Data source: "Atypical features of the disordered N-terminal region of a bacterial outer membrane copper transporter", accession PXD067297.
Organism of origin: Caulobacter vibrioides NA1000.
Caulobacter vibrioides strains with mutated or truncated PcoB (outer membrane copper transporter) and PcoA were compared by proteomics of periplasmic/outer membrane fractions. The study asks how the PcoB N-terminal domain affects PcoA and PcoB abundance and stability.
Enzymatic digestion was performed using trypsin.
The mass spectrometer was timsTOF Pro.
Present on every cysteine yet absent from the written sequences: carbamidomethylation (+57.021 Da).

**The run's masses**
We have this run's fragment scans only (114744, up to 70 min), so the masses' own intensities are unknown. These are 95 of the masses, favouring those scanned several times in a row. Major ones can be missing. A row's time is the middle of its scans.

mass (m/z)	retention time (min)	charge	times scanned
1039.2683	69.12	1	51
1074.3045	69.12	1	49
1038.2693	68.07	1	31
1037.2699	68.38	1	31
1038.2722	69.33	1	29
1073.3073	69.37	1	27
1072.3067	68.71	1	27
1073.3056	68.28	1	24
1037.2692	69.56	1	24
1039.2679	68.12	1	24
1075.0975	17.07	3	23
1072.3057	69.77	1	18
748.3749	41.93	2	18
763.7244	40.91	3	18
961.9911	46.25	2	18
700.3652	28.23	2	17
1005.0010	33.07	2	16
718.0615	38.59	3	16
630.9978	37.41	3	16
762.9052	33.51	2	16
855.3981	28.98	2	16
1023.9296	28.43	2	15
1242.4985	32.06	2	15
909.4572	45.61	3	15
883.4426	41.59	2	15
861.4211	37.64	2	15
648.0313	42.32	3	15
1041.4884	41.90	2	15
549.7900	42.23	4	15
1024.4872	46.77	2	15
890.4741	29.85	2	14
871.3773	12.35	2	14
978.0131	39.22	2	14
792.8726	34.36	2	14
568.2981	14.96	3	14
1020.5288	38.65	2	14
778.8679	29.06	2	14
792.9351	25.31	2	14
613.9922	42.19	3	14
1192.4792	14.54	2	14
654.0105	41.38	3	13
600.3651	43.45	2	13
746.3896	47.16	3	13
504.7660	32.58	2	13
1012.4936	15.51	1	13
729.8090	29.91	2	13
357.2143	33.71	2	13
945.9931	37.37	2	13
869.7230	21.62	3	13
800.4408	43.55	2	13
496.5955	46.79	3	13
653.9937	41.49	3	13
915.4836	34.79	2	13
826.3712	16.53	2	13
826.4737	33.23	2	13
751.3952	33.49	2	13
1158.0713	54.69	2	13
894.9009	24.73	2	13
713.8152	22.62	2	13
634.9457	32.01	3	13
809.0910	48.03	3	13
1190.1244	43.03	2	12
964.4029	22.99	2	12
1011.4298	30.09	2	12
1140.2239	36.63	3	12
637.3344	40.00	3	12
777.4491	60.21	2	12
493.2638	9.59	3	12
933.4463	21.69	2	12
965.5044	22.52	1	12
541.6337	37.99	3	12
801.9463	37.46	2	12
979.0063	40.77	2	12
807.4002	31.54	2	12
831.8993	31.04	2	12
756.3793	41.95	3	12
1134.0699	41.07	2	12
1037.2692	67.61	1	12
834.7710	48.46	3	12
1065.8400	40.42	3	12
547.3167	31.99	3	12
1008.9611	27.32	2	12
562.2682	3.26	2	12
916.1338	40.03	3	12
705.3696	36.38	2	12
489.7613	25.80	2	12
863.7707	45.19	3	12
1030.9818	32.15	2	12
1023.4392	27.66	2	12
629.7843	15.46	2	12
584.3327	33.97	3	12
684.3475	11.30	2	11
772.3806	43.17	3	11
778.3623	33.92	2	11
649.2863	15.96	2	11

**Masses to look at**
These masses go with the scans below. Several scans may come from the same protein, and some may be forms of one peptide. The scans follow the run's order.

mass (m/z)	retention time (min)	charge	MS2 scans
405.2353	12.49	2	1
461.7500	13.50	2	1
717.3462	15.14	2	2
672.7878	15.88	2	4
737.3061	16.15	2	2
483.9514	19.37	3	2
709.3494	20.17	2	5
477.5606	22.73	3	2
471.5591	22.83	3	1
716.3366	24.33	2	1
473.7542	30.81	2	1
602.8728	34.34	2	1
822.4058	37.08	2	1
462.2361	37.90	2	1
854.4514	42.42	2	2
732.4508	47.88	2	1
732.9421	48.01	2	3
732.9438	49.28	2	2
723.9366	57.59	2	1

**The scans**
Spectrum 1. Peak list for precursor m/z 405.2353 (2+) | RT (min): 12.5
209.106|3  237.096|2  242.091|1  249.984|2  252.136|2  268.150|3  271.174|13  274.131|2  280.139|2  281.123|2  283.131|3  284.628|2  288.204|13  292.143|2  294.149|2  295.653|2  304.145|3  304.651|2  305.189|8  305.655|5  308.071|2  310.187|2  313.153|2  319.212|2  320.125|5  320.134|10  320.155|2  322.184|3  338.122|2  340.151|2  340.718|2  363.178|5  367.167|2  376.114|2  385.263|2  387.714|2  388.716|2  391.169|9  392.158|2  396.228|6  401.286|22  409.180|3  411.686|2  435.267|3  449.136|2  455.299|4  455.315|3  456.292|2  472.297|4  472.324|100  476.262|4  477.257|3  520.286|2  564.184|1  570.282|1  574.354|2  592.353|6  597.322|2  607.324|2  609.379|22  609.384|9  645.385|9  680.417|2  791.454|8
Assigned peaks:
y2 288.204
y3 401.286
y4 472.324
y5 609.384
y6 680.417
y6++ 340.718
b4 409.180
y2-NH3 271.174
y4-NH3 455.299
y5-NH3 592.353
b3-H2O 320.134
b4-H2O 391.169
p-H2O++ 396.228
int(AHA) 280.139
Best candidate: EAHAILR, probability 95%
From: Phosphate acyltransferase (plsX, Q9A8I5)

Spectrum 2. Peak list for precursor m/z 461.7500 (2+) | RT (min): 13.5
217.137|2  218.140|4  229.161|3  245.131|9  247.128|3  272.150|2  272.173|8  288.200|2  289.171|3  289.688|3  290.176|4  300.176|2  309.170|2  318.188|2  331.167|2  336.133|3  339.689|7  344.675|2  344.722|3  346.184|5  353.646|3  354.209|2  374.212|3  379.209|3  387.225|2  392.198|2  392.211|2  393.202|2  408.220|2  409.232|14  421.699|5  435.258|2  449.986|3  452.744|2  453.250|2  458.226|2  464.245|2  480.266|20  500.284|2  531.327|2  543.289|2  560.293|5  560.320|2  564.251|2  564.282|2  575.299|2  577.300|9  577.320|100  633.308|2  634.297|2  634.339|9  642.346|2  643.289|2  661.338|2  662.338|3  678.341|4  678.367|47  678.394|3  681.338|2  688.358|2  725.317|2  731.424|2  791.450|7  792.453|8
Assigned peaks:
y2 272.173
y3 409.232
y4 480.266
y5 577.320
y6 678.367
y6++ 339.689
y7 791.450
b2 245.131
b3 346.184
y3-NH3 392.198
y5-NH3 560.293
y6-NH3 661.338
y7-H2O++ 387.225
b6-H2O 633.308
a2 217.137
a3 318.188
p-H2O++ 452.744
Best candidate: MLTPAHPR, probability 99%
From: DNA polymerase III, delta' subunit (CCNA_01899, A0A0H3C919)

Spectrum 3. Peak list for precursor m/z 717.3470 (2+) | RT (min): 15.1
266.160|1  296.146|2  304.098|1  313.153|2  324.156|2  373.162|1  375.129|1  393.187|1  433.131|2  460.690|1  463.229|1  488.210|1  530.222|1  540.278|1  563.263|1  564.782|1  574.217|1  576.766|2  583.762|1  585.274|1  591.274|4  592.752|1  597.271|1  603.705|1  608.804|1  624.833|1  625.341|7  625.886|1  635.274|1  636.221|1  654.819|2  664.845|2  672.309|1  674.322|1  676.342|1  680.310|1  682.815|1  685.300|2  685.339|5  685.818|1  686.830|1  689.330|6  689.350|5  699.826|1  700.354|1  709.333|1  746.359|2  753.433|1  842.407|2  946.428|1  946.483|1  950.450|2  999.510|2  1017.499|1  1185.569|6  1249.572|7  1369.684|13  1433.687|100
Assigned peaks:
y3 393.187
y6 689.330
y8 946.483
y11 1249.572
b5 488.210
b8 842.407
y6-CH4SO 625.341
y6-NH3 672.309
y7-CH4SO 753.433
p-CH4SO++ 685.339
p 1433.687
Best candidate: AIGMDEKPAQAM[Oxidation]R, probability 90%
From: Phosphate acyltransferase (plsX, Q9A8I5)

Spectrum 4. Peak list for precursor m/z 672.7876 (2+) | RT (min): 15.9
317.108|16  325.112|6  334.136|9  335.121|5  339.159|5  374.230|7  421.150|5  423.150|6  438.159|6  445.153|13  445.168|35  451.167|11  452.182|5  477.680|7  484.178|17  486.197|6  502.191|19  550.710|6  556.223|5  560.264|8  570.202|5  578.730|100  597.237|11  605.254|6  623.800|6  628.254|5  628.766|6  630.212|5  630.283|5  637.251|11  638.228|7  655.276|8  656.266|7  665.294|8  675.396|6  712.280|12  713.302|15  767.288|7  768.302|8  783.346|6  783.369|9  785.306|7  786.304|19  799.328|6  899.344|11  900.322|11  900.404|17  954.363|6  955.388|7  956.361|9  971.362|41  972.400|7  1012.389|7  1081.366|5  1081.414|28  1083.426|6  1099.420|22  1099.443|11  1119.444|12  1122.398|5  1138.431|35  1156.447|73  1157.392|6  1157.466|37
Assigned peaks:
y6 560.264
y10 900.404
b4 317.108
b5 445.168
b6 502.191
b8 656.266
b9 785.306
b10 900.322
b11 971.362
b12 1099.420
b13 1156.447
b6-H2O 484.178
b9-H2O 767.288
b12-H2O 1081.414
b13-H2O 1138.431
Best candidate: SGDGQGPGEDAQGVA, probability 99%
From: Phosphate acyltransferase (plsX, Q9A8I5)

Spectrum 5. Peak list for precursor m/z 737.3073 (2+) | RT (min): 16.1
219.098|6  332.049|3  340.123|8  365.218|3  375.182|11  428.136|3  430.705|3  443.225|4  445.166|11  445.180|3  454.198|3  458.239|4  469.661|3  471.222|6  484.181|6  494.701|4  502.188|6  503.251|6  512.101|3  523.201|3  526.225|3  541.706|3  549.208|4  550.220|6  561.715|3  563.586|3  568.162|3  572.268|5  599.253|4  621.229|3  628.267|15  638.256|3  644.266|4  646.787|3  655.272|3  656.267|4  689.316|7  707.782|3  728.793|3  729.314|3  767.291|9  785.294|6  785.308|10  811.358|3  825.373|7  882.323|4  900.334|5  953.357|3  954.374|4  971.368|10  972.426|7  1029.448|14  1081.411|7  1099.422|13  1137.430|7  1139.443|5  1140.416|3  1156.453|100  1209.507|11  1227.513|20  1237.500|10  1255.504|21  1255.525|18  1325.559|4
Against scan 4, this peptide measures about 129.04 Da heavier. Recurring here: that scan's b5, b6, b8, b9, b10, b11, b12 and b13. Moved by the same mass: scan 4's y6 to 689.316 (y7 here), y10 to 1029.448 (y11 here).
Assigned peaks:
y2 219.098
y4 375.182
y5 503.251
y7 689.316
y10 972.426
y11 1029.448
b5 445.166
b6 502.188
b7 599.253
b8 656.267
b9 785.308
b10 900.334
b11 971.368
b12 1099.422
b13 1156.453
b14 1255.525
b5-NH3 428.136
b6-H2O 484.181
b8-H2O 638.256
b9-H2O 767.291
b10-H2O 882.323
b11-H2O 953.357
b12-H2O 1081.411
b13-NH3 1139.443
b14-H2O 1237.500
a8 628.267
p-NH3++ 728.793
Best candidate: SGDGQGPGEDAQGVAE, probability 99%
From: Phosphate acyltransferase (plsX, Q9A8I5)

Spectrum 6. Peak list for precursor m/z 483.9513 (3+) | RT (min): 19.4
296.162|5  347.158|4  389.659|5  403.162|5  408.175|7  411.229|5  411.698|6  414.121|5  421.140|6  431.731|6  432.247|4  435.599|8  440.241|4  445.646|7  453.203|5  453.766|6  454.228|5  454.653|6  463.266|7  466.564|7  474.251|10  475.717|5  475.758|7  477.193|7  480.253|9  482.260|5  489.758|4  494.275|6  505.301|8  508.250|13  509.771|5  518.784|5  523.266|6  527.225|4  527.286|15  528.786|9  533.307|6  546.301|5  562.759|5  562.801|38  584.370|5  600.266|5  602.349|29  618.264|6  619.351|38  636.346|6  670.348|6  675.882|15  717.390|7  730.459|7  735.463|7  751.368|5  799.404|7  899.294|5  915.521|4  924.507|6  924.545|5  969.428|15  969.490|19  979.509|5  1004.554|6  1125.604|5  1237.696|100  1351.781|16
Assigned peaks:
y5 505.301
y6 602.349
y7 730.459
y10++ 527.286
y11++ 562.801
y12 1237.696
y12++ 619.351
y13++ 675.882
y9-H2O++ 453.766
y10-NH3++ 518.784
Best candidate: VLLAEGHKPSASLK, probability 99%
From: DUF4908 domain-containing protein (CCNA_00546, A0A0H3C730)

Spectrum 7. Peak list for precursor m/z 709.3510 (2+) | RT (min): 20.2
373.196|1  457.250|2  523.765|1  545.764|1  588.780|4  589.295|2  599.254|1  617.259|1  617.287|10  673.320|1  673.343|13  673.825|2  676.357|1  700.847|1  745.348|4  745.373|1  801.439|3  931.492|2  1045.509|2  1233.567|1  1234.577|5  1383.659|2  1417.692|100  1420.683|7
Assigned peaks:
y6 673.343
y7 801.439
y9 1045.509
y10++ 588.780
y11 1233.567
y11++ 617.287
y12++ 673.825
b6 617.259
b7 745.348
b6-H2O 599.254
p 1417.692
Best candidate: AIGMDEKPAQAMR, probability 99%
From: Phosphate acyltransferase (plsX, Q9A8I5)

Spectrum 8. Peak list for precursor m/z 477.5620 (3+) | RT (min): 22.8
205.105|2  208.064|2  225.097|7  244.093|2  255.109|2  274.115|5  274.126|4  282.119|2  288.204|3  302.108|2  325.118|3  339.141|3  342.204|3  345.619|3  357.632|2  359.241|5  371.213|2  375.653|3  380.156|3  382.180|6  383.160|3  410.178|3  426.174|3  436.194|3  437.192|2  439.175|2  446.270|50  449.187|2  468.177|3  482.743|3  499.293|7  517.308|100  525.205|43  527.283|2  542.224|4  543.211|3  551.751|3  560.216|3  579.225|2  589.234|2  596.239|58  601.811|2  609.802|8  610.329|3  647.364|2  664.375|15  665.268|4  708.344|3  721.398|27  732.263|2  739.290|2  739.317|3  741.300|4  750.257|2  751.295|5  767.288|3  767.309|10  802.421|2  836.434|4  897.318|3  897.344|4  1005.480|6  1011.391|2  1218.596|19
Assigned peaks:
y2 288.204
y3 359.241
y4 446.270
y5 517.308
y6 664.375
y7 721.398
b2 225.097
b3 282.119
b4 339.141
b5 410.178
b6 525.205
b7 596.239
b9 767.309
y5-H2O 499.293
b10-NH3 897.344
a5 382.180
int(GAD) 244.093
Best candidate: SHGGADANGFASAIR, probability 99%
From: Phosphate acyltransferase (plsX, Q9A8I5)

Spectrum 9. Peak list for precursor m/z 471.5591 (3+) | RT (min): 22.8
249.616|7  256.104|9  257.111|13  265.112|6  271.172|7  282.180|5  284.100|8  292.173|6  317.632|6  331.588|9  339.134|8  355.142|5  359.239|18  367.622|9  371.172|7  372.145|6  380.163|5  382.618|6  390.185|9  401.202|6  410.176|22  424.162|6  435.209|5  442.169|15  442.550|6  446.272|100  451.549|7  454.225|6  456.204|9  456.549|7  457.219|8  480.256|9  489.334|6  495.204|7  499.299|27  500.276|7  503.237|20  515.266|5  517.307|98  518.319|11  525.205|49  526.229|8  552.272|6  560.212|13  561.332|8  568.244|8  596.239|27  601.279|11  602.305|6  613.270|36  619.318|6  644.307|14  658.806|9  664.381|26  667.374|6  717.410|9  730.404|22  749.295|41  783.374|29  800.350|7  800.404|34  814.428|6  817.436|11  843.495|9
Assigned peaks: none made
Best candidate: not identified

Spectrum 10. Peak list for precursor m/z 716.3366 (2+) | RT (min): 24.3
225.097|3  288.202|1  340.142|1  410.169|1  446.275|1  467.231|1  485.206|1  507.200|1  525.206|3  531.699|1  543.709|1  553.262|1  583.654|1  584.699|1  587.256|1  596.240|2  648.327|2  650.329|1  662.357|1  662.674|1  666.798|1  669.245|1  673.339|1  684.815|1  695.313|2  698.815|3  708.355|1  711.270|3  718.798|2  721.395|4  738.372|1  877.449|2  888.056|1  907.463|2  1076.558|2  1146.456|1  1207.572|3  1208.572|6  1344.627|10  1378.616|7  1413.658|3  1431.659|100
Against scan 8, this peptide measures about 0.99 Da heavier. Recurring here: scan 8's b2, b6, b7, y2, y4 and y7.
Assigned peaks:
y2 288.202
y4 446.275
y7 721.395
y9 907.463
y13 1207.572
y14 1344.627
b2 225.097
b6 525.206
b7 596.240
b8 711.270
b6-H2O 507.200
p 1431.659
Best candidate: SHGGADAN[Deamidated]GFASAIR, probability 99%
From: Phosphate acyltransferase (plsX, Q9A8I5)

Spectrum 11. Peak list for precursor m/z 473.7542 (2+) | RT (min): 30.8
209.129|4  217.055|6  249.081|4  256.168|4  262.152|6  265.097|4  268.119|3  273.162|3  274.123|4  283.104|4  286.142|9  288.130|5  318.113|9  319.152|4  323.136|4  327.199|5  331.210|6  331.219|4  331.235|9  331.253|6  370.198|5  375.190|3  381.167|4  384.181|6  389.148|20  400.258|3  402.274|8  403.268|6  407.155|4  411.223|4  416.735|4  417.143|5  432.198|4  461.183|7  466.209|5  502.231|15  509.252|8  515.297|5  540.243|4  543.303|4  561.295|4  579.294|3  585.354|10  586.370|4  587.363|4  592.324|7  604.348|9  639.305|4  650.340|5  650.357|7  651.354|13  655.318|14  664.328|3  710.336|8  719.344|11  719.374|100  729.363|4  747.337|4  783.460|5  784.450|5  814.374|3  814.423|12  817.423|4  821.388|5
Assigned peaks:
y3 331.235
y4 402.274
y6 604.348
y7 719.374
y8++ 416.735
b8 729.363
int(AAI) 256.168
int(MAA) 274.123
int(GID) 286.142
int(DMA) 318.113
int(DMAA) 389.148
Best candidate: GGIDMAAIAK, probability 99%
From: Hpt domain-containing protein (CCNA_01278, A0A0H3C6Y4)

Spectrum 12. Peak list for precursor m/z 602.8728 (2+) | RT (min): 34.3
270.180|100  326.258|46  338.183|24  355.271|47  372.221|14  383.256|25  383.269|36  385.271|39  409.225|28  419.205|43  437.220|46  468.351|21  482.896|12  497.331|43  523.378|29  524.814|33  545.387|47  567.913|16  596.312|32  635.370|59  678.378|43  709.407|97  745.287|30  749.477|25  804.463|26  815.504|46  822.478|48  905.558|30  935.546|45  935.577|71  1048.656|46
Assigned peaks:
y4 372.221
y6 596.312
y7 709.407
y8 822.478
y9 935.577
y10 1048.656
b3 270.180
b4 383.269
y8-H2O 804.463
b8-H2O 815.504
a4 355.271
int(ISH) 338.183
Best candidate: GVILLISHAPGK, probability 99%
From: DNA polymerase III, delta' subunit (CCNA_01899, A0A0H3C919)

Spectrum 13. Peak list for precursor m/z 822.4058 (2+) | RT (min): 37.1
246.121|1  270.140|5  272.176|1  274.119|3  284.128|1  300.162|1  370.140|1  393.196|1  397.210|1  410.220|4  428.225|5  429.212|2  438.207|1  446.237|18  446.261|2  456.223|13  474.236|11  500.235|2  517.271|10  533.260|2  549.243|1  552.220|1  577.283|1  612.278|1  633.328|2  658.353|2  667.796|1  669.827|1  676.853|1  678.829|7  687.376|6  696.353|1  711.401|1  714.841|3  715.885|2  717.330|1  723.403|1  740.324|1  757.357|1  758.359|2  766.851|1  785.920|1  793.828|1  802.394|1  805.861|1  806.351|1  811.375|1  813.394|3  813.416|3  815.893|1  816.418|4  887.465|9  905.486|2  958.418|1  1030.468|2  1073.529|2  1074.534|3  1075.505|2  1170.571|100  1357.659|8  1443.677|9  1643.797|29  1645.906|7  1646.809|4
Assigned peaks:
y4 517.271
y6 687.376
y7 816.418
y8 887.465
y10 1073.529
y11 1170.571
y12++ 678.829
y13 1443.677
b4 474.236
b7 757.357
y9-NH3++ 500.235
y11-NH3++ 577.283
y12-H2O++ 669.827
b3-H2O 270.140
b4-H2O 456.223
a4 446.237
p-H2O++ 813.394
p 1643.797
int(SW-CO) 246.121
int(SW) 274.119
y10 isotope 1074.534
Best candidate: LSSWPGEAEAVNLDR, probability 99%
From: DNA polymerase III, delta' subunit (CCNA_01899, A0A0H3C919)

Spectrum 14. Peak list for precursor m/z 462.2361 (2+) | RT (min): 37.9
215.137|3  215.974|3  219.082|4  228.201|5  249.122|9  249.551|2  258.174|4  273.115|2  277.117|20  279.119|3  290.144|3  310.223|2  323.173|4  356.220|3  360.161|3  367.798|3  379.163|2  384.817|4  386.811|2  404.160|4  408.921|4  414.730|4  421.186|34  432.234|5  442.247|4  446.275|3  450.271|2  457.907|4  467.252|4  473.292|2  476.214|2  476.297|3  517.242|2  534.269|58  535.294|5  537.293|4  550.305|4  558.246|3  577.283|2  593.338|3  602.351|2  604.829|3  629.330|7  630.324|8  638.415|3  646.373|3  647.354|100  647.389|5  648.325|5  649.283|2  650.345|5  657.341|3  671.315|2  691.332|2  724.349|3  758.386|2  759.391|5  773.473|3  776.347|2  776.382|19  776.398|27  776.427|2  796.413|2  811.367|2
Assigned peaks:
y2 290.144
y3 421.186
y4 534.269
y5 647.354
y6 776.398
b2 277.117
y2-NH3 273.115
y3-NH3 404.160
y4-NH3 517.242
y5-NH3 630.324
y6-H2O 758.386
a2 249.122
Best candidate: FELLMDR, probability 99%
From: DNA polymerase III, delta' subunit (CCNA_01899, A0A0H3C919)

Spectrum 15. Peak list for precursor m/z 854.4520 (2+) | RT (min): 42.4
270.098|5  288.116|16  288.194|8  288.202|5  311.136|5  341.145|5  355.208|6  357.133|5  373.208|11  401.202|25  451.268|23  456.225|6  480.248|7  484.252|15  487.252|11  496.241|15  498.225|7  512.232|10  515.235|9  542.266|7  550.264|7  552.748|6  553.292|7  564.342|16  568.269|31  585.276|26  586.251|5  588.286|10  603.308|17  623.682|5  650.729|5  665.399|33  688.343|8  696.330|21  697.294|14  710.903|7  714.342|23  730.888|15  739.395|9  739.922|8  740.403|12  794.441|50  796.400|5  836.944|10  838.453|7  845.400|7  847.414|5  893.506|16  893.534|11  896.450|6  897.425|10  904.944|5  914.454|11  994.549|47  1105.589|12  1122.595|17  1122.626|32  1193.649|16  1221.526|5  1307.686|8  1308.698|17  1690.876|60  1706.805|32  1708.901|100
Assigned peaks:
y2 288.202
y3 451.268
y4 564.342
y5 665.399
y6 794.441
y7 893.506
y8 994.549
y9 1122.626
y10 1193.649
y11 1307.686
y12++ 710.903
y13++ 739.395
b3 288.116
b4 401.202
b7 714.342
b9 914.454
y9-NH3 1105.589
y9-NH3++ 553.292
y13-NH3++ 730.888
b5-NH3 498.225
b6-H2O 568.269
b7-H2O 696.330
b9-H2O 896.450
b9-NH3 897.425
a4 373.208
Best candidate: TEGLNAQTVETLYLR, probability 99%
From: Hpt domain-containing protein (CCNA_01278, A0A0H3C6Y4)

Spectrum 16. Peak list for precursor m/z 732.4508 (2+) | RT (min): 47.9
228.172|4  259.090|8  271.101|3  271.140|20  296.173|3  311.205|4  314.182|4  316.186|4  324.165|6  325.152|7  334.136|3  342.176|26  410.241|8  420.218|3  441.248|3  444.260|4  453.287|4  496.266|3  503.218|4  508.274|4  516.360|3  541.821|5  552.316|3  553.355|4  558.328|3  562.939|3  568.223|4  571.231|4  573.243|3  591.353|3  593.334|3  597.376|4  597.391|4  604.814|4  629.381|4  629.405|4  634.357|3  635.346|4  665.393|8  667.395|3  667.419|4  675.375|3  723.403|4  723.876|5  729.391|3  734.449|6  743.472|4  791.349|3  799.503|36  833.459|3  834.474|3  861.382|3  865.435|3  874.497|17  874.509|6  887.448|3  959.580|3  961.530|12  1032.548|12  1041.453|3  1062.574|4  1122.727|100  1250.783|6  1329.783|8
Assigned peaks:
y6 629.405
y8 799.503
y11 1122.727
y12++ 597.391
y13 1250.783
b3 271.140
b4 342.176
b6 552.316
b7 665.393
y2-H2O 228.172
y11-NH3++ 553.355
b4-H2O 324.165
b4-NH3 325.152
a4 314.182
Best candidate: VNGAPLLGLNGIVVK, probability 90%
From: Phosphate acyltransferase (plsX, Q9A8I5)

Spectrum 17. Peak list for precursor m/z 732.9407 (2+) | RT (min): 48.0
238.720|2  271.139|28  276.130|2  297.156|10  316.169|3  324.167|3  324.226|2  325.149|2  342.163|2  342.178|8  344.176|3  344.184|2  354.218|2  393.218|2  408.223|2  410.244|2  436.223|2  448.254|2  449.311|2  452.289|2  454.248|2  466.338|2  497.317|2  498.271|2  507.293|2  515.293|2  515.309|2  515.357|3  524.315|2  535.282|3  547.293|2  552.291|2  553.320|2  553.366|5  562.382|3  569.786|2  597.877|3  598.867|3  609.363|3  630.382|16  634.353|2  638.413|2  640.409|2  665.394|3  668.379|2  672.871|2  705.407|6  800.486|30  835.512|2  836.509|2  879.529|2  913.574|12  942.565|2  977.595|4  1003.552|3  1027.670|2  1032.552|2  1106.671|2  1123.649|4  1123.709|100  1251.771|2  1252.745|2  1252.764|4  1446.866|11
Against scan 16, the neutral mass is about 0.98 Da heavier. Shared peaks include scan 16's b3, b4 and b7. Moved by the same mass, divided by the ion's charge: that scan's y6 to 630.382, y8 to 800.486, y11 to 1123.709, y12++ to 597.877, y13 to 1251.771.
Assigned peaks:
y5 515.357
y6 630.382
y8 800.486
y9 913.574
y11 1123.709
y12++ 597.877
y13 1251.771
b3 271.139
b4 342.178
b7 665.394
b9 835.512
y11-NH3 1106.671
b4-H2O 324.167
b4-NH3 325.149
b6-NH3 535.282
int(PLL) 324.226
int(PLLGLN[Deamidated]) 609.363
Best candidate: VNGAPLLGLN[Deamidated]GIVVK, probability 98%
From: Phosphate acyltransferase (plsX, Q9A8I5)

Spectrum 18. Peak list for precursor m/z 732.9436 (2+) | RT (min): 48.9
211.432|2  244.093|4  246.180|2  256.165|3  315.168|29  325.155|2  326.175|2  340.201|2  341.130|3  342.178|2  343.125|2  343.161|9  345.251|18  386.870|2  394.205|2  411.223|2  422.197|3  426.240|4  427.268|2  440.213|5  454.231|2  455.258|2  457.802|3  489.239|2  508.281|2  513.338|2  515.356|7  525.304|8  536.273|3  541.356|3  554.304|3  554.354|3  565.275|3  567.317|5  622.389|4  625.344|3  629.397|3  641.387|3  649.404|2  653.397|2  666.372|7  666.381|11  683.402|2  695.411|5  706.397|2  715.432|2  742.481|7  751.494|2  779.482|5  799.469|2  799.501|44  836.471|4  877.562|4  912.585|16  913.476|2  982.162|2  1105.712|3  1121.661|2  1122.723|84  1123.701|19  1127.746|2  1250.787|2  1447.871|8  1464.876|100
Compared with scan 16, the neutral mass is about 0.99 Da heavier. The peaks in common include that scan's y6, y8, y11 and y13. Moved by the same mass: scan 16's b4 to 343.161, b7 to 666.381.
Assigned peaks:
y2 246.180
y3 345.251
y5 515.356
y6 629.397
y7 742.481
y8 799.501
y9 912.585
y10++ 513.338
y11 1122.723
y13 1250.787
y14++ 683.402
b4 343.161
b5 440.213
b7 666.381
b6-NH3 536.273
a4 315.168
p 1464.876
int(N[Deamidated]GA) 244.093
int(GLNG) 342.178
Best candidate: VN[Deamidated]GAPLLGLNGIVVK, probability 98%
From: Phosphate acyltransferase (plsX, Q9A8I5)

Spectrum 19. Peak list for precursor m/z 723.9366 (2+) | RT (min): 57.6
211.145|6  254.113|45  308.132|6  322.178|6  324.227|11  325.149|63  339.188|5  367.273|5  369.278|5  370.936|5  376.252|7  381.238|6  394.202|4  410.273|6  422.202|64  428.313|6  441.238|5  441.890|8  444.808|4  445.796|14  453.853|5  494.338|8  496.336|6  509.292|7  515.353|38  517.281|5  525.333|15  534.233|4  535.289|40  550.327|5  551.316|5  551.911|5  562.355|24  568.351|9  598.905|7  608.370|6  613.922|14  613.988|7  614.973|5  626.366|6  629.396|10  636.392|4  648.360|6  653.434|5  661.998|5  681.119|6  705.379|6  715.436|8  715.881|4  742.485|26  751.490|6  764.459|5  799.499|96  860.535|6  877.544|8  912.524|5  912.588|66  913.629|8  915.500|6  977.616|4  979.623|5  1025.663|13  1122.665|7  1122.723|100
Against scan 16, the neutral mass is about 17.03 Da lighter. Recurring here: scan 16's y6, y8 and y11. Shifted by that mass: scan 16's b3 to 254.113, b4 to 325.149, b6 to 535.289, b7 to 648.360.
Assigned peaks:
y5 515.353
y6 629.396
y7 742.485
y8 799.499
y9 912.588
y10 1025.663
y11 1122.723
b3 254.113
b4 325.149
b5 422.202
b6 535.289
b7 648.360
b8 705.379
b6-H2O 517.281
b10-NH3 915.500
p-NH3++ 715.436
int(PL) 211.145
int(PLL) 324.227
int(PLLGLN) 608.370
Best candidate: VN[Ammonia-loss]GAPLLGLNGIVVK, probability 70%
From: Phosphate acyltransferase (plsX, Q9A8I5), if the peptide is right

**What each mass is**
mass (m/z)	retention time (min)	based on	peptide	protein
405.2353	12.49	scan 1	EAHAILR	plsX
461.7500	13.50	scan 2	MLTPAHPR	DNA polymerase III, delta' subunit (A0A0H3C919)
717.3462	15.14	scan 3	AIGMDEKPAQAM[Oxidation]R	plsX
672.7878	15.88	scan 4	SGDGQGPGEDAQGVA	plsX
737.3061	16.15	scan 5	SGDGQGPGEDAQGVAE	plsX
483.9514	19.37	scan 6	VLLAEGHKPSASLK	DUF4908 domain-containing protein (A0A0H3C730)
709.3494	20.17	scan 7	AIGMDEKPAQAMR	plsX
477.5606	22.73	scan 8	SHGGADANGFASAIR	plsX
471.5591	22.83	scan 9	no label	-
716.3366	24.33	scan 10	SHGGADAN[Deamidated]GFASAIR	plsX
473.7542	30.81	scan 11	GGIDMAAIAK	Hpt domain-containing protein (A0A0H3C6Y4)
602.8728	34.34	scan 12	GVILLISHAPGK	DNA polymerase III, delta' subunit (A0A0H3C919)
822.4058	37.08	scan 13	LSSWPGEAEAVNLDR	DNA polymerase III, delta' subunit (A0A0H3C919)
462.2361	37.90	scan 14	FELLMDR	DNA polymerase III, delta' subunit (A0A0H3C919)
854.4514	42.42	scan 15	TEGLNAQTVETLYLR	Hpt domain-containing protein (A0A0H3C6Y4)
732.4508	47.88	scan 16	VNGAPLLGLNGIVVK	plsX
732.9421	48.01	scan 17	VNGAPLLGLN[Deamidated]GIVVK	plsX
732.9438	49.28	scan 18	VN[Deamidated]GAPLLGLNGIVVK	plsX
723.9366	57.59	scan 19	VN[Ammonia-loss]GAPLLGLNGIVVK (uncertain)	plsX, if the peptide is right

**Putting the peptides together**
- Scans 1, 3, 4, 5, 7, 8, 10, 16, 17 and 18: 6 peptides of Phosphate acyltransferase (plsX, Q9A8I5). These scans cover residues 68-80, 197-203, 286-315 and 345-360 of its 360 residues. Scan 19 may belong here too.
- Scans 2, 12, 13 and 14: 4 peptides of DNA polymerase III, delta' subunit (CCNA_01899, A0A0H3C919). These scans cover residues 2-9, 157-168, 265-271 and 303-317 of its 336 residues.
- Scans 11 and 15: 2 peptides of Hpt domain-containing protein (CCNA_01278, A0A0H3C6Y4). These scans cover residues 24-33 and 65-79 of its 162 residues.